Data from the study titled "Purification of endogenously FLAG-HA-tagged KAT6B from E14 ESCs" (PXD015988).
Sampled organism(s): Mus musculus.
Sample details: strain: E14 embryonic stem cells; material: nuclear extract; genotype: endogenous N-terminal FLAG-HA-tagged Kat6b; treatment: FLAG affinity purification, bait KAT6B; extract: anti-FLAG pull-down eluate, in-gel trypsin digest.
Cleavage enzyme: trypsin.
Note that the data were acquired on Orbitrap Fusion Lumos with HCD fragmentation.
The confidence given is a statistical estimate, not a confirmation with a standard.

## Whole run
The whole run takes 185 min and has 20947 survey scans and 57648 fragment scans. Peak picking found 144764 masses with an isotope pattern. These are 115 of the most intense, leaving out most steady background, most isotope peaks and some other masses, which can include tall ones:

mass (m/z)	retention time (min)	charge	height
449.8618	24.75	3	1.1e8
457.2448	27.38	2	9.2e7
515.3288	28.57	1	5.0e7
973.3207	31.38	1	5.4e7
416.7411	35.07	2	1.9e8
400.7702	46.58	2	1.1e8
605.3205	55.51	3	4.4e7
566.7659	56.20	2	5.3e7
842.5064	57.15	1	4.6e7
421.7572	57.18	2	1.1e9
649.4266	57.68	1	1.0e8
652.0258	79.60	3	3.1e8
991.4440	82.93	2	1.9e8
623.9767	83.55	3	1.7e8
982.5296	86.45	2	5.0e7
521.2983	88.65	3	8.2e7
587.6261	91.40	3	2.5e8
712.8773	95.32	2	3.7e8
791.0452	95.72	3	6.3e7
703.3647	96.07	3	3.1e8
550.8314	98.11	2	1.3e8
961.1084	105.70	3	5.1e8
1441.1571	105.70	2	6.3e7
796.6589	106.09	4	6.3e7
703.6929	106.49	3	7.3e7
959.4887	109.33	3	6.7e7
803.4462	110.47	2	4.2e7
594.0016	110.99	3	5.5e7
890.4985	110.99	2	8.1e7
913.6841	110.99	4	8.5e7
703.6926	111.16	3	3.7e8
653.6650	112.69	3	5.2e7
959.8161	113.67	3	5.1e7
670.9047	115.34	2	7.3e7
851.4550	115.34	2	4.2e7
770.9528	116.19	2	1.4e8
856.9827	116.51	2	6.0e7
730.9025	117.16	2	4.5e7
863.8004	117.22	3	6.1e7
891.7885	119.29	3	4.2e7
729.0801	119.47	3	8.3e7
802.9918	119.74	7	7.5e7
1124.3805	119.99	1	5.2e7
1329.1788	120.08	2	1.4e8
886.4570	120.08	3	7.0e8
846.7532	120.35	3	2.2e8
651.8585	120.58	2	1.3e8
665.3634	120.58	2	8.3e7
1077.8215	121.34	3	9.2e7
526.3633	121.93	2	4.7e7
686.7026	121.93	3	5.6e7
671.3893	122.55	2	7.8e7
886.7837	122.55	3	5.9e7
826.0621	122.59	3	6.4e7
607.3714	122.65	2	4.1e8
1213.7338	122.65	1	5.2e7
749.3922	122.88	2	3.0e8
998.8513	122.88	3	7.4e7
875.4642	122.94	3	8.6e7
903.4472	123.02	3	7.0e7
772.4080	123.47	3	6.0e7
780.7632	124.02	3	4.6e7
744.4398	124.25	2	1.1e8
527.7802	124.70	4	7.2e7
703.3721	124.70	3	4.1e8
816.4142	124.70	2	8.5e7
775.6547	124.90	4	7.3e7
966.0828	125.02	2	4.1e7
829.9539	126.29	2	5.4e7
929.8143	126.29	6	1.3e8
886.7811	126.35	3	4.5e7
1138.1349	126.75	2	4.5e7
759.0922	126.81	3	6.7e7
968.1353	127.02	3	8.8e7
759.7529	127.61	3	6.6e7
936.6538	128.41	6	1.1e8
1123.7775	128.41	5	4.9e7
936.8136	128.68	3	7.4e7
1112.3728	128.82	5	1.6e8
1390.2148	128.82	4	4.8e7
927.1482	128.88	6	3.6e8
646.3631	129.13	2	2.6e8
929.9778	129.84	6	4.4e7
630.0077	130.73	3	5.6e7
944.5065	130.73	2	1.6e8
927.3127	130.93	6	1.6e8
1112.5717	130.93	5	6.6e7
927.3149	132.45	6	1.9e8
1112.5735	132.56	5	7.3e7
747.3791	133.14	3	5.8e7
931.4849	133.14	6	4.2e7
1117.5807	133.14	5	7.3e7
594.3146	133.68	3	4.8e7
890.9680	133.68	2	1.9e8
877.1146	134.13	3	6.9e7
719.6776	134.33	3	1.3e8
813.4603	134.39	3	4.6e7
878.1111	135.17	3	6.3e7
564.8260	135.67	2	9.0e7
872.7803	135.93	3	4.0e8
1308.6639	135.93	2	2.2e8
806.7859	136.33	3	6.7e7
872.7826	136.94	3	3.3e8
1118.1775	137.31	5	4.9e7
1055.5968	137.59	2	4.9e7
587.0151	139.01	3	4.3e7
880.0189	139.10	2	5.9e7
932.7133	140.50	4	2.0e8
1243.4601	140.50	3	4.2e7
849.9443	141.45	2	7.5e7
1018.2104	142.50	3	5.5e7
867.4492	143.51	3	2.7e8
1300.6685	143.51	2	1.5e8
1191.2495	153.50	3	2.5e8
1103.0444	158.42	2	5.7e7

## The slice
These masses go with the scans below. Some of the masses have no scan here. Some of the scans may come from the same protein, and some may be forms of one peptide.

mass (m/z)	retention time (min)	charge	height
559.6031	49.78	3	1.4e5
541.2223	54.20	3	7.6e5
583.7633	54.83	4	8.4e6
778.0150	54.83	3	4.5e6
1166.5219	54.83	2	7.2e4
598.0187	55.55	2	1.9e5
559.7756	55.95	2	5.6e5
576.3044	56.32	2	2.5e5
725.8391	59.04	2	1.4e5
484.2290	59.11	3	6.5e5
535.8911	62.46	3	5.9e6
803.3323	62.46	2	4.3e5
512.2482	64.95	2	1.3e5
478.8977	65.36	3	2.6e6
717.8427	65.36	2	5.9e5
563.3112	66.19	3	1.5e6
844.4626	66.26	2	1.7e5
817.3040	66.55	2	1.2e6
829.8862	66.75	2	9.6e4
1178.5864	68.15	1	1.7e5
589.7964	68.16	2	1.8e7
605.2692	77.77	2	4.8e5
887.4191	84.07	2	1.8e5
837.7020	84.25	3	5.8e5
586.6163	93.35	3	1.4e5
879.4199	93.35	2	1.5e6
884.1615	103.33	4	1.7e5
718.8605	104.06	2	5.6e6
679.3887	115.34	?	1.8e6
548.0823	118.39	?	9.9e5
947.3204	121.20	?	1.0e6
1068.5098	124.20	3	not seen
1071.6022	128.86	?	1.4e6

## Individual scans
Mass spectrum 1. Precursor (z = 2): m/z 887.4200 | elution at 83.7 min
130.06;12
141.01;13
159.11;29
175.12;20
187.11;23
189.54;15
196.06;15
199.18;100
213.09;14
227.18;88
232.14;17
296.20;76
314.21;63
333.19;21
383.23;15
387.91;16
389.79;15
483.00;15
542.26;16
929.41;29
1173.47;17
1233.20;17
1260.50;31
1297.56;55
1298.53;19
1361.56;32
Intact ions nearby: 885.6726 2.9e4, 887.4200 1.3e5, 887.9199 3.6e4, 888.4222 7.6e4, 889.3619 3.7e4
Marked peaks: y1 = 175.12 | y2 = 232.14 | y3 = 333.19 | y9 = 929.41 | y11 = 1173.47 | y12 = 1260.50 | y13 = 1361.56 | b2 = 227.18 | b3 = 314.21 | y13-CH4SO = 1297.56 | b3-H2O = 296.20 | a2 = 199.18 | SV-CO internal = 159.11 | SV internal = 187.11
Leading candidate: LLSVTSDEGSM(ox)SAFTGR - 99%

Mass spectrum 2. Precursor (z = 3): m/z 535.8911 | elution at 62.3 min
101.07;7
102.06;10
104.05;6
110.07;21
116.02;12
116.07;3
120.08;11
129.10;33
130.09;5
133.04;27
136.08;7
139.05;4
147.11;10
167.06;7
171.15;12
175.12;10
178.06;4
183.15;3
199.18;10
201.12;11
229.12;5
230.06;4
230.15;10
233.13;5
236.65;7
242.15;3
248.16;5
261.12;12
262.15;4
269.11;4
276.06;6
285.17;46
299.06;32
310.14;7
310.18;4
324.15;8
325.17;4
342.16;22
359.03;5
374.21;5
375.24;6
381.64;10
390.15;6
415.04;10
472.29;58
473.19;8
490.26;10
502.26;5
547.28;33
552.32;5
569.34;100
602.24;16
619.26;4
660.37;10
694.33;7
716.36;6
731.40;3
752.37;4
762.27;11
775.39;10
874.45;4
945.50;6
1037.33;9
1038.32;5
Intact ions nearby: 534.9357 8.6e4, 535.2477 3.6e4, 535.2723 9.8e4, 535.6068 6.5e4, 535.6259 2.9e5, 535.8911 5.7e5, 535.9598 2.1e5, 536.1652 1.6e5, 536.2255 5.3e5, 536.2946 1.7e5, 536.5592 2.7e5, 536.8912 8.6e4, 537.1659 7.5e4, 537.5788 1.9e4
Marked peaks: y1 = 175.12 | y2 = 262.15 | y3 = 375.24 | y4 = 472.29 | y4++ = 236.65 | y5 = 569.34 | y5++ = 285.17 | b3 = 342.16 | b4 = 473.19 | b5 = 602.24 | b6 = 762.27 | b6++ = 381.64 | b8 = 1037.33 | b3-H2O = 324.15 | LS internal = 201.12 | HM internal = 269.11 | C(cam)D internal = 276.06 | imm(E) = 102.06 | imm(M) = 104.05 | imm(H) = 110.07 | imm(F) = 120.08 | imm(C(cam)) = 133.04
Leading candidate: GFHMEC(cam)C(cam)DPPLSR - 99%
Further peaks fit a co-eluting peptide: TKPYIQVDIGGGQTK (3+), giving y1 = 147.11 | b2 = 230.15 | y2 = 248.16 | b4 = 490.26 | y6 = 547.28 | y7 = 660.37 | y8 = 775.39 | b8 = 945.50

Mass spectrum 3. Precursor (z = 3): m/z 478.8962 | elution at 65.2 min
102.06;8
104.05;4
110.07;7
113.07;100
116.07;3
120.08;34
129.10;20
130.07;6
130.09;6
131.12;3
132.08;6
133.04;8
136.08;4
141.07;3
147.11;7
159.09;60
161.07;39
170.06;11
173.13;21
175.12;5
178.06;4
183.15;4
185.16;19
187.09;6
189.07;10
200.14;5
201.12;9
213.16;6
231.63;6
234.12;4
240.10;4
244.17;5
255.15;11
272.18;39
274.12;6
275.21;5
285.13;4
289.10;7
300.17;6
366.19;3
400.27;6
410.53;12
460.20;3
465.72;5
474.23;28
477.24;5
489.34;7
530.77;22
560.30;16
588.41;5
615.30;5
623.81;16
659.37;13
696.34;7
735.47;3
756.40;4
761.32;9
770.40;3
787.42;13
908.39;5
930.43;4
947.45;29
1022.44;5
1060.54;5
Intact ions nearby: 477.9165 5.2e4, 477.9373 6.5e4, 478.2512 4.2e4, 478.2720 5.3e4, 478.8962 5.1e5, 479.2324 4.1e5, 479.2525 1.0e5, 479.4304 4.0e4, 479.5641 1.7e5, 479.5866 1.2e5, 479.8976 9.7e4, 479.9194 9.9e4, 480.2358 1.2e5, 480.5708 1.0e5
Marked peaks: y1 = 147.11 | y2 = 244.17 | y3 = 400.27 | y4 = 560.30 | y5 = 659.37 | y6 = 787.42 | y7 = 947.45 | y7++ = 474.23 | y8 = 1060.54 | y8++ = 530.77 | y9++ = 623.81 | b2 = 189.07 | y1-H2O = 129.10 | y1-NH3 = 130.09 | y6-NH3 = 770.40 | y7-NH3 = 930.43 | y7-NH3++ = 465.72 | y9-NH3++ = 615.30 | a2 = 161.07 | WIC(cam) internal = 460.20 | imm(M) = 104.05 | imm(C(cam)) = 133.04 | imm(W) = 159.09
Leading candidate: GMWIC(cam)QVC(cam)RPK - 99%

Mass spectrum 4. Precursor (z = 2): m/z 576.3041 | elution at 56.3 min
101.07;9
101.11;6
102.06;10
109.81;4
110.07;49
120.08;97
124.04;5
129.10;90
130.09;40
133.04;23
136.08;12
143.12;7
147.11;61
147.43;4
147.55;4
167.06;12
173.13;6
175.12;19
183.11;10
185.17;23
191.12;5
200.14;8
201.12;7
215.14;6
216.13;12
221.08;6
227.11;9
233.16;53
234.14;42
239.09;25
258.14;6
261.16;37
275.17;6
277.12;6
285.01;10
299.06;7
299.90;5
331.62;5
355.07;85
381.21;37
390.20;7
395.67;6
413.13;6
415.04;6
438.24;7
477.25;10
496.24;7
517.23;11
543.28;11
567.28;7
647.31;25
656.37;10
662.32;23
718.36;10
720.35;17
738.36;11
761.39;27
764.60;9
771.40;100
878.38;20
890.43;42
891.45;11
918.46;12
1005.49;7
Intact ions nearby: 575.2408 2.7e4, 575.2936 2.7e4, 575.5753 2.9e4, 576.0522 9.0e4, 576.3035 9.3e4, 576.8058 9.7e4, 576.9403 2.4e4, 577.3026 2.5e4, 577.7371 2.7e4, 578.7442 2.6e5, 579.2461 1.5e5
Marked peaks: y1 = 147.11 | y2 = 234.14 | y3 = 381.21 | y4 = 496.24 | b5 = 543.28 | b6 = 656.37 | b7 = 771.40 | b8 = 918.46 | b9 = 1005.49 | y1-H2O = 129.10 | y1-NH3 = 130.09 | y2-H2O = 216.13 | y8-NH3 = 891.45 | b2-NH3 = 227.11 | imm(K) = 101.11 | imm(E) = 102.06 | imm(F) = 120.08
Leading candidate: SRGEIIDFSK - 98%

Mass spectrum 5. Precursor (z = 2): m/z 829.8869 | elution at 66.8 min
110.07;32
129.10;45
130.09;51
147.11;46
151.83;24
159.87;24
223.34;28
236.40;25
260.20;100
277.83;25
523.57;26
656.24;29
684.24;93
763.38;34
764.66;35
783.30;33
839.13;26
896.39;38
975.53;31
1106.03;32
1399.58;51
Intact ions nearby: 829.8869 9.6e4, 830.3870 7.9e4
Marked peaks: y1 = 147.11 | y2 = 260.20 | y7 = 763.38 | y9 = 975.53 | b6 = 684.24 | b7 = 783.30 | b8 = 896.39 | b13 = 1399.58 | y1-H2O = 129.10 | y1-NH3 = 130.09 | a6 = 656.24 | imm(H) = 110.07
Leading candidate: (pyro)-QSC(cam)TSHVLATDTDIK - 90%

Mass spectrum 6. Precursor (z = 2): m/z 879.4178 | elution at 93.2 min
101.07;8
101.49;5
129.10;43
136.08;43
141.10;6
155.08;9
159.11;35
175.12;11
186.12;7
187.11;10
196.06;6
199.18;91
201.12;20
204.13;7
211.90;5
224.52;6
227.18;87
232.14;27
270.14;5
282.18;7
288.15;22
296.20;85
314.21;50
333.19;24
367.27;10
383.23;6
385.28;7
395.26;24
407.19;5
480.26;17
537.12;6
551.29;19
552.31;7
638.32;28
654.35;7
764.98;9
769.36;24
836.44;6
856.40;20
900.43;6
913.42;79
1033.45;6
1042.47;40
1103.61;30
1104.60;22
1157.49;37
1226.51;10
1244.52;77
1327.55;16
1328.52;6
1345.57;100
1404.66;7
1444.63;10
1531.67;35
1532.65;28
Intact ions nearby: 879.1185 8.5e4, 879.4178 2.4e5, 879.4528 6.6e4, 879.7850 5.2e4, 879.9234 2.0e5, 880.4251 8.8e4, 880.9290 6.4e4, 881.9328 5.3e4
Compared with scan 1, this peptide measures about 16.00 Da lighter. The peaks in common include that scan's b2, b3, y1, y2 and y3. Moved by the same mass: scan 1's y9 to 913.42, y11 to 1157.49, y12 to 1244.52, y13 to 1345.57.
Marked peaks: y1 = 175.12 | y2 = 232.14 | y3 = 333.19 | y4 = 480.26 | y5 = 551.29 | y6 = 638.32 | y8 = 856.40 | y9 = 913.42 | y10 = 1042.47 | y11 = 1157.49 | y12 = 1244.52 | y13 = 1345.57 | y14 = 1444.63 | y15 = 1531.67 | b2 = 227.18 | b3 = 314.21 | y12-H2O = 1226.51 | y13-H2O = 1327.55 | b3-H2O = 296.20 | b4-H2O = 395.26 | a2 = 199.18 | SV-CO internal = 159.11 | SV internal = 187.11 | LS internal = 201.12 | SVT-H2O internal = 270.14 | SVT internal = 288.15 | SAFT internal = 407.19
Leading candidate: LLSVTSDEGSMSAFTGR - 99%

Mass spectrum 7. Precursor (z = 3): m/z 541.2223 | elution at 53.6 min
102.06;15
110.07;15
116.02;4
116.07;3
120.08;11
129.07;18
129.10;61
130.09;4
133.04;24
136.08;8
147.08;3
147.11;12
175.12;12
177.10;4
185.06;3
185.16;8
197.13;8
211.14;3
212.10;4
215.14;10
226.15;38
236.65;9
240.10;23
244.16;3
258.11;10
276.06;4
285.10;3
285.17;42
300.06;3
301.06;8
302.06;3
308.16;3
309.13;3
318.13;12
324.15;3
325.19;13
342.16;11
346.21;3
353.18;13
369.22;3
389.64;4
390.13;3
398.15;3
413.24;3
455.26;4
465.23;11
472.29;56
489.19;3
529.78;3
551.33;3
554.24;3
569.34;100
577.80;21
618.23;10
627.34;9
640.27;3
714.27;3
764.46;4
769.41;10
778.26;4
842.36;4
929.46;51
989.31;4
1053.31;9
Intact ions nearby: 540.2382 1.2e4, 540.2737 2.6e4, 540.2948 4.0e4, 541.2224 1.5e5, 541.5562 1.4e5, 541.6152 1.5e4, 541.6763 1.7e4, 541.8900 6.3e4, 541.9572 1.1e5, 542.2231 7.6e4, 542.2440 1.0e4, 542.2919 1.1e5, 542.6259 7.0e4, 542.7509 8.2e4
Compared with scan 2, the neutral mass is about 15.99 Da heavier. The peaks in common include scan 2's b3, y1, y4, y4++, y5 and y5++. Moved by the same mass, divided by the ion's charge: that scan's b4 to 489.19, b5 to 618.23, b6 to 778.26, b6++ to 389.64, b8 to 1053.31.
Marked peaks: y1 = 175.12 | y4 = 472.29 | y4++ = 236.65 | y5 = 569.34 | y5++ = 285.17 | b3 = 342.16 | b4 = 489.19 | b5 = 618.23 | b6 = 778.26 | b6++ = 389.64 | b8 = 1053.31 | y4-NH3 = 455.26 | y5-H2O = 551.33 | b3-H2O = 324.15 | b5-CH4SO = 554.24 | b6-CH4SO = 714.27 | a2 = 177.10 | imm(E) = 102.06 | imm(H) = 110.07 | imm(F) = 120.08 | imm(C(cam)) = 133.04
Leading candidate: GFHM(ox)EC(cam)C(cam)DPPLSR - 99%

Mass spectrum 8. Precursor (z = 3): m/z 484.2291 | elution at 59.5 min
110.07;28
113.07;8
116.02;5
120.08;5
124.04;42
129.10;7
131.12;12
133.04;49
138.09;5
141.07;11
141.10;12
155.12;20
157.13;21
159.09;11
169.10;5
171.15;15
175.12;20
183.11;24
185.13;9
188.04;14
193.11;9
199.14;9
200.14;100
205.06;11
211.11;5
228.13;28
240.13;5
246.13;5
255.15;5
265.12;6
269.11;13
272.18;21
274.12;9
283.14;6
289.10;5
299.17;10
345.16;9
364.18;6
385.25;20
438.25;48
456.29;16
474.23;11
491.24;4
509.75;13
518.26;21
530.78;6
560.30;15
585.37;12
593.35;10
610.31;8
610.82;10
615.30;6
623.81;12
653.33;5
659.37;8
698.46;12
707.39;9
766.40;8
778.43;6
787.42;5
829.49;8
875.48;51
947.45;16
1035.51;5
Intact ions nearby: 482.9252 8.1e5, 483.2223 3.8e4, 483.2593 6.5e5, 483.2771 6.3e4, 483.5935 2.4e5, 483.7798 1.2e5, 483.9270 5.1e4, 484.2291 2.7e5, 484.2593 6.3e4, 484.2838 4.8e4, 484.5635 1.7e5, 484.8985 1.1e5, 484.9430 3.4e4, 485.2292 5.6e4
Compared with scan 3, the neutral mass is about 16.00 Da heavier. Shared peaks include scan 3's y4, y5, y6, y7, y7++, y8++ and y9++. Moved by the same mass: that scan's b2 to 205.06.
Marked peaks: y4 = 560.30 | y5 = 659.37 | y6 = 787.42 | y7 = 947.45 | y7++ = 474.23 | y8++ = 530.78 | y9++ = 623.81 | b2 = 205.06 | y1-H2O = 129.10 | y9-NH3++ = 615.30 | b2-CH4SO = 141.07 | imm(C(cam)) = 133.04 | imm(W) = 159.09
Leading candidate: GM(ox)WIC(cam)QVC(cam)RPK - 90%

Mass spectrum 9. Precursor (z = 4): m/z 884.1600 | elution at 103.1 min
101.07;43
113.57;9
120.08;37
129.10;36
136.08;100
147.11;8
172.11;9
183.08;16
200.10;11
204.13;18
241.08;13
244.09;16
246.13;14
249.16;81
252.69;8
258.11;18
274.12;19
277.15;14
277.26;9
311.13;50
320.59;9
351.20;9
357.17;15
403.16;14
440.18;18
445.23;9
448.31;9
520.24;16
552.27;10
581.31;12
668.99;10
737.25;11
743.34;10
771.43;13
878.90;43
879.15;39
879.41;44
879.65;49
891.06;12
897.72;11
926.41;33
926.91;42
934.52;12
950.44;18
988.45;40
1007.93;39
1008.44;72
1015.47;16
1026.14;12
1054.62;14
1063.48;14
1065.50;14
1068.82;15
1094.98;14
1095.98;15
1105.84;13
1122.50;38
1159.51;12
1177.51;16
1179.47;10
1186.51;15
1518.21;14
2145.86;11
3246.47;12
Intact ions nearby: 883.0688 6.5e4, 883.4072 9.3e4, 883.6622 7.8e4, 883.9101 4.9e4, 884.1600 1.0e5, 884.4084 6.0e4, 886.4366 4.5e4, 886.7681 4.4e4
Marked peaks: y1 = 147.11 | y2 = 204.13 | y3 = 351.20 | y17++ = 950.44 | y19++ = 1094.98 | y20++ = 1159.51 | b2 = 200.10 | y1-H2O = 129.10 | b2-NH3 = 183.08 | b3-NH3 = 311.13 | b4-NH3 = 440.18 | b5-H2O = 552.27 | b12-NH3++ = 743.34 | a1 = 101.07 | a2 = 172.11 | prec-H2O++++ = 878.90 | prec-NH3++++ = 879.15 | SWE internal = 403.16 | imm(F) = 120.08 | imm(Y) = 136.08
Leading candidate: QAQELSWEKIEC(cam)ESGVEDC(cam)GRYPSVIEFGK as its M+3 isotope - 55%

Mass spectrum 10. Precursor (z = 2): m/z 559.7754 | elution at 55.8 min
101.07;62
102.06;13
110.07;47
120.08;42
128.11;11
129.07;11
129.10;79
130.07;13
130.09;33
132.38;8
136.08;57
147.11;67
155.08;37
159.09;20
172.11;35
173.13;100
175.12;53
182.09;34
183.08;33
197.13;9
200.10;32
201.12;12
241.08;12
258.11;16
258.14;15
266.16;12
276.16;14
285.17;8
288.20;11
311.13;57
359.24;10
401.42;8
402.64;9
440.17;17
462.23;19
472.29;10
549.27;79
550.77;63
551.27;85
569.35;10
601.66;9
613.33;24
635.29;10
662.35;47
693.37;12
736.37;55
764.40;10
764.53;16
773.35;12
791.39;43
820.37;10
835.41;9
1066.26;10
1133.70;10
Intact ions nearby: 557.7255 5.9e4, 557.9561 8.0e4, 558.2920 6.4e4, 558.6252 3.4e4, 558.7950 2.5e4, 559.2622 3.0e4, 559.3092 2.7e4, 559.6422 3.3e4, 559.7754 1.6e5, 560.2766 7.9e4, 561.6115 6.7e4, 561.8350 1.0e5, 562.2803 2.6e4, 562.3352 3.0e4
Marked peaks: y1 = 147.11 | y2 = 276.16 | y3 = 462.23 | y4 = 549.27 | y5 = 662.35 | y6 = 791.39 | b2 = 200.10 | y1-H2O = 129.10 | y1-NH3 = 130.09 | y2-H2O = 258.14 | b2-H2O = 182.09 | b2-NH3 = 183.08 | b3-NH3 = 311.13 | b4-NH3 = 440.17 | a1 = 101.07 | a2 = 172.11 | prec-H2O++ = 550.77 | prec-NH3++ = 551.27 | LS-CO internal = 173.13 | LS internal = 201.12 | QE internal = 258.11 | imm(E) = 102.06 | imm(W) = 159.09
Leading candidate: QAQELSWEK - 99%

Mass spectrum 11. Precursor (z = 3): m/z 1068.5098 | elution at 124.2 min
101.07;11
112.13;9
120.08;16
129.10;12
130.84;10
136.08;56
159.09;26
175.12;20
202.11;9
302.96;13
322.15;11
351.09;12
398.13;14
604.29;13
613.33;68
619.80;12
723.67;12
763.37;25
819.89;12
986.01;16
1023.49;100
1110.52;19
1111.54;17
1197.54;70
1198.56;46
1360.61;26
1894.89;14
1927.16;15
Marked peaks: y1 = 175.12 | y6 = 763.37 | y8 = 1023.49 | y9 = 1110.52 | y10 = 1197.54 | y11 = 1360.61 | b14-NH3++ = 819.89 | imm(Q) = 101.07 | imm(F) = 120.08 | imm(Y) = 136.08 | imm(W) = 159.09
Leading candidate: YPSVIEFGKYEIQTWYSSPYPQEYAR as its M+2 isotope - 55%

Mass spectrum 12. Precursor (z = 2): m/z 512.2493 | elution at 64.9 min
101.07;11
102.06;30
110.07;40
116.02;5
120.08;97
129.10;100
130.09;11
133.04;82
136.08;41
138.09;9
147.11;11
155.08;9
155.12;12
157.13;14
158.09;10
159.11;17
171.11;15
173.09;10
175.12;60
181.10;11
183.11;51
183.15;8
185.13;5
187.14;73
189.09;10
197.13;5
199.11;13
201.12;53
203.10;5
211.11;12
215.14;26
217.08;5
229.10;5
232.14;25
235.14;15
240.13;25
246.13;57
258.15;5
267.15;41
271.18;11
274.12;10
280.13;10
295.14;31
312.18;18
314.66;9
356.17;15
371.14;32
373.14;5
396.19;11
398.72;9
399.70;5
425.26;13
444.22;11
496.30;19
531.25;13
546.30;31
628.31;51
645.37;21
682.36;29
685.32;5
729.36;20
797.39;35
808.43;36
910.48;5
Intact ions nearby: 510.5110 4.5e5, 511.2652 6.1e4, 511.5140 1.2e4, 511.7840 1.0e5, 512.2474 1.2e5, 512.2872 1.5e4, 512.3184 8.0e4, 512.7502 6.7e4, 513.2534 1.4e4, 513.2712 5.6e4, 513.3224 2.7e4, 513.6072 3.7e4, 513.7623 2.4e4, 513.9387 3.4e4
Marked peaks: y1 = 175.12 | y2 = 232.14 | y4 = 444.22 | y5 = 531.25 | y6 = 628.31 | y6++ = 314.66 | y7 = 729.36 | b2 = 295.14 | b3 = 396.19 | y1-NH3 = 158.09 | y7-H2O++ = 356.17 | a2 = 267.15 | imm(F) = 120.08
Leading candidate: FFTPSPDGR - 99%

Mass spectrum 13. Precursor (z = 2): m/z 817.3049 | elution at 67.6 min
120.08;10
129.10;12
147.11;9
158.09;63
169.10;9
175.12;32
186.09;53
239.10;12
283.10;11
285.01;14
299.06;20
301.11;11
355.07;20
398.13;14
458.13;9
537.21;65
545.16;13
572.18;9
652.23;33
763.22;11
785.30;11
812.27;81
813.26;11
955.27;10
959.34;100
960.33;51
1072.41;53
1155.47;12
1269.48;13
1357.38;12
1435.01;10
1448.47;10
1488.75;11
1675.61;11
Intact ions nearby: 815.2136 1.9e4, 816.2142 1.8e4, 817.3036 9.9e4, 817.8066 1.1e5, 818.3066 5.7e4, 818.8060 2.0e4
Marked peaks: y1 = 175.12 | y4 = 537.21 | y5 = 652.23 | y6 = 812.27 | y7 = 959.34 | y8 = 1072.41 | b2 = 186.09 | b3 = 301.11 | b3-H2O = 283.10 | b4-NH3 = 398.13 | b5-NH3 = 545.16 | a2 = 158.09 | prec-CH4SO++ = 785.30 | imm(F) = 120.08
Leading candidate: NADNM(ox)LFC(cam)DSC(cam)DR - 99%

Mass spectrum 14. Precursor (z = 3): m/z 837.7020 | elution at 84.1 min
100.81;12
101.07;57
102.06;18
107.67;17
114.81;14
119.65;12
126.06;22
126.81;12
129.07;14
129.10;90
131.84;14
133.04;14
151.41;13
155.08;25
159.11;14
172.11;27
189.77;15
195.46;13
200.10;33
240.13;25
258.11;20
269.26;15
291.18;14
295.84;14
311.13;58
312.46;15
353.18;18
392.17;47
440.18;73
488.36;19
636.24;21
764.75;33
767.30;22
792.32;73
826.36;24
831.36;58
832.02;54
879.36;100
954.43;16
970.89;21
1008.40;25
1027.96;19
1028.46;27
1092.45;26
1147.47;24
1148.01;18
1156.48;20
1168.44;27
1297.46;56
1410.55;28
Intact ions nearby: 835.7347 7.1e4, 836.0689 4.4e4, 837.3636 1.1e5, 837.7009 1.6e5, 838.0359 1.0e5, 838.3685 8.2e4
Marked peaks: y3 = 392.17 | y5 = 636.24 | y7 = 792.32 | y8 = 879.36 | y8++ = 440.18 | y9 = 1008.40 | y10 = 1168.44 | y11 = 1297.46 | y12 = 1410.55 | b2 = 200.10 | y19-NH3++ = 1147.47 | b3-NH3 = 311.13 | b7-NH3 = 826.36 | b8-H2O = 954.43 | a1 = 101.07 | a2 = 172.11 | prec-H2O+++ = 831.36 | QE internal = 258.11 | imm(E) = 102.06 | imm(C(cam)) = 133.04
Leading candidate: QAQELSWEKIEC(cam)ESGVEDC(cam)GR as its M+1 isotope - 90%

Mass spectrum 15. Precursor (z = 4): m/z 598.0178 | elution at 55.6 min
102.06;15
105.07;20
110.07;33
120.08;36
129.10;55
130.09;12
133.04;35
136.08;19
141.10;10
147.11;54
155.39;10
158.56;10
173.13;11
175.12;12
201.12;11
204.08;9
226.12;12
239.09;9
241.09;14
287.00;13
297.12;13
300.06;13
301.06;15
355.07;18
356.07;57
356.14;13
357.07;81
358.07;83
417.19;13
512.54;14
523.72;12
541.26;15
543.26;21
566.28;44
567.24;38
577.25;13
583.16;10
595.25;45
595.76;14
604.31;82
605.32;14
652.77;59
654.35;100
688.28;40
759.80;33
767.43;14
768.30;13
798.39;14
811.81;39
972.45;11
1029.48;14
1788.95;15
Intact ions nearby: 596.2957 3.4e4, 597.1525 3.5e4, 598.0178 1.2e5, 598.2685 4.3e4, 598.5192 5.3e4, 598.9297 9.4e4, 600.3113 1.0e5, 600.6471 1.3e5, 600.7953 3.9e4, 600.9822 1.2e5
Marked peaks: y1 = 147.11 | y5 = 604.31 | y7 = 798.39 | y9 = 972.45 | y10 = 1029.48 | y11++ = 595.25 | y12++ = 652.77 | y13++ = 688.28 | y14++ = 768.30 | y14+++ = 512.54 | y15++ = 811.81 | b4 = 541.26 | b5 = 654.35 | b6 = 767.43 | b9++ = 543.26 | y1-H2O = 129.10 | y1-NH3 = 130.09 | y14-NH3++ = 759.80 | b2-NH3++ = 105.07 | LS-CO internal = 173.13 | LS internal = 201.12 | imm(E) = 102.06 | imm(H) = 110.07 | imm(C(cam)) = 133.04
Leading candidate: KPE(cam)ELLSC(cam)ADC(cam)GSSGHPSC(cam)LK - 25% or KPEE(cam)LLSC(cam)ADC(cam)GSSGHPSC(cam)LK - 25% or K(cam)PEELLSC(cam)ADC(cam)GSSGHPSC(cam)LK - 20%
Too few site-determining ions to place the modification firmly.

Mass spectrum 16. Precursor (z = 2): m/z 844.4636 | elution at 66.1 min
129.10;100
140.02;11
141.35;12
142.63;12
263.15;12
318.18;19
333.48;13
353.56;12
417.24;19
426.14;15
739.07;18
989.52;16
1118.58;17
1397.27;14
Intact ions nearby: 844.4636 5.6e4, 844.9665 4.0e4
Marked peaks: y3 = 318.18 | y4 = 417.24 | y10 = 989.52 | y11 = 1118.58 | y1-H2O = 129.10
Leading candidate: ISIKQESADVSLVGNK - 90%

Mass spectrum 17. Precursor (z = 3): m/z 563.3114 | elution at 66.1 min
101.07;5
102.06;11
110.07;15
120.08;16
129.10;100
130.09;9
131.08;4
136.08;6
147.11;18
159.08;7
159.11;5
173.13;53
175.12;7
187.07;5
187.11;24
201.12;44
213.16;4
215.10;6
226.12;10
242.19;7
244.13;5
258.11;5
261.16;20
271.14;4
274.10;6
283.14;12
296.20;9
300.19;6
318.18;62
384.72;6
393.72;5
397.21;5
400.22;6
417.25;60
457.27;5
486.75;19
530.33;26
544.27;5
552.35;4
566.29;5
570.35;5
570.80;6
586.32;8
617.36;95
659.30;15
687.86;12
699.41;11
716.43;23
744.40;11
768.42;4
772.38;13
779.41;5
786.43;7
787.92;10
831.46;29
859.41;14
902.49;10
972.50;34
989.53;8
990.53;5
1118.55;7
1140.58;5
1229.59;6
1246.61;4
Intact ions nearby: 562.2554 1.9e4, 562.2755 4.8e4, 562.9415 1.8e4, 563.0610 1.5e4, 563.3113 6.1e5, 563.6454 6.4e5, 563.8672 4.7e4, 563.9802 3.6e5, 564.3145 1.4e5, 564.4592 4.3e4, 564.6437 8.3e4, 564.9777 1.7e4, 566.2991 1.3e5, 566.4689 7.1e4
The same neutral mass as scan 16, at another charge and at about the same time. The peaks in common include that scan's y3, y4 and y10.
Marked peaks: y1 = 147.11 | y2 = 261.16 | y2++ = 131.08 | y3 = 318.18 | y4 = 417.25 | y5 = 530.33 | y6 = 617.36 | y7 = 716.43 | y8 = 831.46 | y9 = 902.49 | y10 = 989.53 | y12 = 1246.61 | y13++ = 687.86 | y14++ = 744.40 | y15++ = 787.92 | b2 = 201.12 | b5 = 570.35 | b6 = 699.41 | b7 = 786.43 | b7++ = 393.72 | b9 = 972.50 | b9++ = 486.75 | y1-H2O = 129.10 | y1-NH3 = 130.09 | y2-NH3 = 244.13 | y4-NH3 = 400.22 | y12-NH3 = 1229.59 | y15-NH3++ = 779.41 | b3-H2O = 296.20 | b5-H2O = 552.35 | b7-H2O = 768.42 | b7-H2O++ = 384.72 | b11-H2O = 1140.58 | b11-H2O++ = 570.80 | a2 = 173.13 | SA internal = 159.08 | VS-CO internal = 159.11 | AD internal = 187.07 | VS internal = 187.11 | LV internal = 213.16 | DV internal = 215.10 | IK internal = 242.19 | QE internal = 258.11 | VGN internal = 271.14 | SAD internal = 274.10 | VSL internal = 300.19 | SIKQ internal = 457.27 | imm(Q) = 101.07 | imm(E) = 102.06
Leading candidate: ISIKQESADVSLVGNK - 99%

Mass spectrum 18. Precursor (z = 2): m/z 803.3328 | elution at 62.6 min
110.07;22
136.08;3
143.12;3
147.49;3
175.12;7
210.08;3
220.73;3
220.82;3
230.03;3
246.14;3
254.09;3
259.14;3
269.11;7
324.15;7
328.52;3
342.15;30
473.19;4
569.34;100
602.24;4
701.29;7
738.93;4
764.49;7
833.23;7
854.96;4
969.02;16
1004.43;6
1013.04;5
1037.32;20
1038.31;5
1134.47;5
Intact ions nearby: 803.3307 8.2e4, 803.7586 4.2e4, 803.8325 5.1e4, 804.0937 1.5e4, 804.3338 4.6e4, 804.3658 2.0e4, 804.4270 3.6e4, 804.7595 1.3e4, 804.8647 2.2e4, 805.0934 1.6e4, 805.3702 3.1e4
The same neutral mass as scan 2, at another charge and at about the same time. Recurring here: scan 2's b3, b4, b5, b8, y1 and y5.
Marked peaks: y1 = 175.12 | y5 = 569.34 | y8 = 1004.43 | y11++ = 701.29 | b3 = 342.15 | b4 = 473.19 | b5 = 602.24 | b8 = 1037.32 | b3-H2O = 324.15 | HM internal = 269.11 | imm(H) = 110.07
Leading candidate: GFHMEC(cam)C(cam)DPPLSR - 99%

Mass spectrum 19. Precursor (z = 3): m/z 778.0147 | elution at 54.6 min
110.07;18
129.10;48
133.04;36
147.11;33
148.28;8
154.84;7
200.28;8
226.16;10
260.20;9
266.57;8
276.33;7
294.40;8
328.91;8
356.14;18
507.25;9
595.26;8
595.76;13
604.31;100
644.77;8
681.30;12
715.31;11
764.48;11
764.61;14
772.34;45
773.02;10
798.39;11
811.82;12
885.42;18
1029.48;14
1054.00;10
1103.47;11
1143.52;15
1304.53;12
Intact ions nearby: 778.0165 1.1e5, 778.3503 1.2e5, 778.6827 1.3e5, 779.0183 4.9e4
Marked peaks: y1 = 147.11 | y2 = 260.20 | y4 = 507.25 | y5 = 604.31 | y7 = 798.39 | y8 = 885.42 | y10 = 1029.48 | y11++ = 595.26 | y12 = 1304.53 | y15++ = 811.82 | b2 = 226.16 | b10 = 1143.52 | y1-H2O = 129.10 | b13-H2O++ = 715.31 | prec-NH3+++ = 772.34 | PEE internal = 356.14 | imm(H) = 110.07 | imm(C(cam)) = 133.04
Leading candidate: KPEELLSC(cam)ADC(cam)GSSGHPSC(cam)LK - 99%

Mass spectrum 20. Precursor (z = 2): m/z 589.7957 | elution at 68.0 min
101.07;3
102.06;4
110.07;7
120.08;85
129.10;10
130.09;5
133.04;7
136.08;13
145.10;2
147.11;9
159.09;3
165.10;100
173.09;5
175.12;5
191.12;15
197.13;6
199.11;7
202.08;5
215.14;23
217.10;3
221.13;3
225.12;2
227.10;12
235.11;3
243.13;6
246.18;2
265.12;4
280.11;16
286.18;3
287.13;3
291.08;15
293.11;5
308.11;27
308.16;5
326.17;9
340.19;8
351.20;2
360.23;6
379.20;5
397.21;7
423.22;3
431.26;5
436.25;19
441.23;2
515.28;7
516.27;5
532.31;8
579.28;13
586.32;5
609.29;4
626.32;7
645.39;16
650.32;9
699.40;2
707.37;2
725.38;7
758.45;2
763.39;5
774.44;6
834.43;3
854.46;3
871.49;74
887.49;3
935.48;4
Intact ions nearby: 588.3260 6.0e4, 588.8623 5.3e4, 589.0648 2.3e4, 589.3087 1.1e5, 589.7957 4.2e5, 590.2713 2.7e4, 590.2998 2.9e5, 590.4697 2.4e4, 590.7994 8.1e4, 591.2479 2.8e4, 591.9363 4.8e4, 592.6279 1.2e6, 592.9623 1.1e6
Marked peaks: y1 = 147.11 | y2 = 246.18 | y3 = 360.23 | y4 = 431.26 | y5 = 532.31 | y6 = 645.39 | y7 = 774.44 | y8 = 871.49 | y8++ = 436.25 | y9++ = 516.27 | b2 = 308.11 | y1-H2O = 129.10 | y1-NH3 = 130.09 | y5-NH3 = 515.28 | y8-NH3 = 854.46 | a2 = 280.11 | TA-CO internal = 145.10 | TA internal = 173.09 | LT-H2O internal = 197.13 | PE-CO internal = 199.11 | LT internal = 215.14 | EL-H2O internal = 225.12 | PE internal = 227.10 | EL internal = 243.13 | LTA internal = 286.18 | TAN internal = 287.13 | PEL internal = 340.19 | PELT internal = 441.23 | PELTAN internal = 626.32 | imm(E) = 102.06 | imm(F) = 120.08 | imm(C(cam)) = 133.04
Leading candidate: FC(cam)PELTANVK - 99%

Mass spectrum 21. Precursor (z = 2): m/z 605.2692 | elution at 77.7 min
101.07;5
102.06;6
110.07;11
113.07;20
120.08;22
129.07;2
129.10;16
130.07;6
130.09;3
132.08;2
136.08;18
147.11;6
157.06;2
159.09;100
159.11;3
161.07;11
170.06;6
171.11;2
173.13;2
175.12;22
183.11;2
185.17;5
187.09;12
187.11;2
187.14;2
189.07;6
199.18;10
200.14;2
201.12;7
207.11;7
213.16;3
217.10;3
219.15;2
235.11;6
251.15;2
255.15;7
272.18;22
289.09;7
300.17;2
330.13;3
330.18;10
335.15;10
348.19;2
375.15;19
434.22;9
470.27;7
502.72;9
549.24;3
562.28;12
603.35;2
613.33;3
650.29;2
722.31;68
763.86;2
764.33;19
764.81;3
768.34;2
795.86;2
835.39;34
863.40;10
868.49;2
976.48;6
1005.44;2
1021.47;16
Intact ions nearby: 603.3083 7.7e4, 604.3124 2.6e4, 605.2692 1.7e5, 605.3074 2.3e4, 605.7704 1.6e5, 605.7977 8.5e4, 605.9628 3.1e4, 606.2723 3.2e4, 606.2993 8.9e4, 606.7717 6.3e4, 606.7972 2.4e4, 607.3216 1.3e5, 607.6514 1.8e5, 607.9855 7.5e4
Against scan 3, this peptide measures about 225.14 Da lighter. Recurring here: scan 3's b2. Shifted by that mass: scan 3's y3 to 175.12 (y1 here), y4 to 335.15 (y2 here), y5 to 434.22 (y3 here), y6 to 562.28 (y4 here), y7 to 722.31 (y5 here).
Marked peaks: y1 = 175.12 | y2 = 335.15 | y3 = 434.22 | y4 = 562.28 | y5 = 722.31 | y6 = 835.39 | y7 = 1021.47 | b2 = 189.07 | b3 = 375.15 | y7-NH3++ = 502.72 | a2 = 161.07 | WI-CO internal = 272.18 | C(cam)Q internal = 289.09 | WI internal = 300.17 | imm(Q) = 101.07 | imm(W) = 159.09
Leading candidate: GMWIC(cam)QVC(cam)R - 99%

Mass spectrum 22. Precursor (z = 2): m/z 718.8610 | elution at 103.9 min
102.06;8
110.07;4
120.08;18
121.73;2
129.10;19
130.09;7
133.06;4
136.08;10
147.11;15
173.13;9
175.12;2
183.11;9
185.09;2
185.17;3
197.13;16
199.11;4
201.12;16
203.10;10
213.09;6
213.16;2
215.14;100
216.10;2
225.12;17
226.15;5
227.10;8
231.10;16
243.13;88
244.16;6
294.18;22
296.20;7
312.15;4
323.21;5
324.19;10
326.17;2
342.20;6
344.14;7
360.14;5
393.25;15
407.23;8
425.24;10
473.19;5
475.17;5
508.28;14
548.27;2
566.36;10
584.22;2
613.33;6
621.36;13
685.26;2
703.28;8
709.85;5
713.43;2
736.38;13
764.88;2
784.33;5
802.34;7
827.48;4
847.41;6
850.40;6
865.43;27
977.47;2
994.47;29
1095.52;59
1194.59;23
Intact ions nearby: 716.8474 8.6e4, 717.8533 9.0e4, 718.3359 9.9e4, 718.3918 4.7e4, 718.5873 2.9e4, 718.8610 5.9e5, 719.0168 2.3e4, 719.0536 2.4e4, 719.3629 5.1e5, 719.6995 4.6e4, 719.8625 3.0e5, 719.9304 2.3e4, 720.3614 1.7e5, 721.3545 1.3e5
Marked peaks: y1 = 147.11 | y2 = 294.18 | y3 = 393.25 | y4 = 508.28 | y5 = 621.36 | y6 = 736.38 | y7 = 865.43 | y8 = 994.47 | y9 = 1095.52 | y9++ = 548.27 | y10 = 1194.59 | b2 = 243.13 | b3 = 342.20 | y1-H2O = 129.10 | y1-NH3 = 130.09 | y7-H2O = 847.41 | b2-H2O = 225.12 | b3-H2O = 324.19 | b4-H2O = 425.24 | a1 = 102.06 | a2 = 215.14 | prec-H2O++ = 709.85 | VT-CO internal = 173.13 | VT-H2O internal = 183.11 | LV-CO internal = 185.17 | VT internal = 201.12 | TE-CO internal = 203.10 | TE-H2O internal = 213.09 | LV internal = 213.16 | TE internal = 231.10 | DLD internal = 344.14 | TEE internal = 360.14 | EDLD internal = 473.19 | TEED internal = 475.17 | imm(F) = 120.08
Leading candidate: ELVTEEDLDVFK - 99%

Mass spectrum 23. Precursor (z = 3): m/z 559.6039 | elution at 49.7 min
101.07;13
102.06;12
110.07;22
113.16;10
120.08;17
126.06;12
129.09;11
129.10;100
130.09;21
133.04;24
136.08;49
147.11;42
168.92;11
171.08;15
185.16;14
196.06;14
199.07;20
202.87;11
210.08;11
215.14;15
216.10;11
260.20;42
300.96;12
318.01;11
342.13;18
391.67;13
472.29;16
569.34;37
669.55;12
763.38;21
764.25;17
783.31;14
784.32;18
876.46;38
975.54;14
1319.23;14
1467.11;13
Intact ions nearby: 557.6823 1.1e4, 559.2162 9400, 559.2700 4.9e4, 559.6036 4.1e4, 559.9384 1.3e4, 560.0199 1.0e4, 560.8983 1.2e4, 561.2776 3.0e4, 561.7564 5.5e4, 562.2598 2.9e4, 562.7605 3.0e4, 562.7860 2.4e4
Marked peaks: y1 = 147.11 | y2 = 260.20 | y7 = 763.38 | y8 = 876.46 | y9 = 975.54 | b2 = 216.10 | y1-H2O = 129.10 | y1-NH3 = 130.09 | b2-NH3 = 199.07 | b6-H2O++ = 342.13 | b7-NH3 = 783.31 | b7-H2O++ = 391.67 | a1 = 101.07 | imm(H) = 110.07 | imm(C(cam)) = 133.04 | b7-NH3 13C = 784.32
Leading candidate: QSC(cam)TSHVLATDTDIK as its M+1 isotope - 90%

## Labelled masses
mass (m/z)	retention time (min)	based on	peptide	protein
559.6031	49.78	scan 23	QSC(cam)TSHVLATDTDIK as its M+1 isotope	Kat6b
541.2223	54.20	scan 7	GFHM(ox)EC(cam)C(cam)DPPLSR	Kat6b
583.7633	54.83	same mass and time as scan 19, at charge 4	KPEELLSC(cam)ADC(cam)GSSGHPSC(cam)LK	Kat6b
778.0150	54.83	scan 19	KPEELLSC(cam)ADC(cam)GSSGHPSC(cam)LK	Kat6b
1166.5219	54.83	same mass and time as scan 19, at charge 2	KPEELLSC(cam)ADC(cam)GSSGHPSC(cam)LK	Kat6b
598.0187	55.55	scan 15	KPE(cam)ELLSC(cam)ADC(cam)GSSGHPSC(cam)LK (only a guess)	Kat6b, if the peptide is right
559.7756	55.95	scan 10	QAQELSWEK	Kat6b
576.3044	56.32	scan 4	SRGEIIDFSK	Kat6b
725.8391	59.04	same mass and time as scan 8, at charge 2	GM(ox)WIC(cam)QVC(cam)RPK	Kat6b
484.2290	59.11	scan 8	GM(ox)WIC(cam)QVC(cam)RPK	Kat6b
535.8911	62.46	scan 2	GFHMEC(cam)C(cam)DPPLSR	Kat6b
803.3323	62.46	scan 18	GFHMEC(cam)C(cam)DPPLSR	Kat6b
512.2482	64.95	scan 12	FFTPSPDGR	Kat6b (or a close relative)
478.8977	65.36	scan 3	GMWIC(cam)QVC(cam)RPK	Kat6b
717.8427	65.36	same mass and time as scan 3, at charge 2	GMWIC(cam)QVC(cam)RPK	Kat6b
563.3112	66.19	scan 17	ISIKQESADVSLVGNK	Kat6b
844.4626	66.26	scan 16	ISIKQESADVSLVGNK	Kat6b
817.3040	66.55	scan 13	NADNM(ox)LFC(cam)DSC(cam)DR	Kat6b (or a close relative)
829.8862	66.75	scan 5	(pyro)-QSC(cam)TSHVLATDTDIK	Kat6b
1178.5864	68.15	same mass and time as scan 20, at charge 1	FC(cam)PELTANVK	Kat6b
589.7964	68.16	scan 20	FC(cam)PELTANVK	Kat6b
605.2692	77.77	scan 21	GMWIC(cam)QVC(cam)R	Kat6b
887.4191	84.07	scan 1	LLSVTSDEGSM(ox)SAFTGR	Kat6b
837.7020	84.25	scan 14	QAQELSWEKIEC(cam)ESGVEDC(cam)GR as its M+1 isotope	Kat6b
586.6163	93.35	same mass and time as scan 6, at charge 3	LLSVTSDEGSMSAFTGR	Kat6b
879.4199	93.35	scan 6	LLSVTSDEGSMSAFTGR	Kat6b
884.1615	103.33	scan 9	QAQELSWEKIEC(cam)ESGVEDC(cam)GRYPSVIEFGK as its M+3 isotope (uncertain)	Kat6b, if the peptide is right
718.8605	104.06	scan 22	ELVTEEDLDVFK	Kat6b
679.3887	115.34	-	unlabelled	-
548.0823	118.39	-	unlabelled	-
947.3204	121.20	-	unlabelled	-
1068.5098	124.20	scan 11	YPSVIEFGKYEIQTWYSSPYPQEYAR as its M+2 isotope (uncertain)	Kat6b, if the peptide is right
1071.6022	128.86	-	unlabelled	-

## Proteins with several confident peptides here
- Scans 1, 2, 3, 4, 5, 6, 7, 8, 10, 12, 13, 14, 16, 17, 18, 19, 20, 21, 22 and 23: 14 peptides of Histone acetyltransferase KAT6B (Kat6b, Q8BRB7). These scans cover residues 231-261, 282-307, 311-321, 354-370, 442-450, 452-461 and 473-536 of its 1872 residues. 2 of the peptides could also come from a close relative. Scans 9, 11 and 15 may belong here too.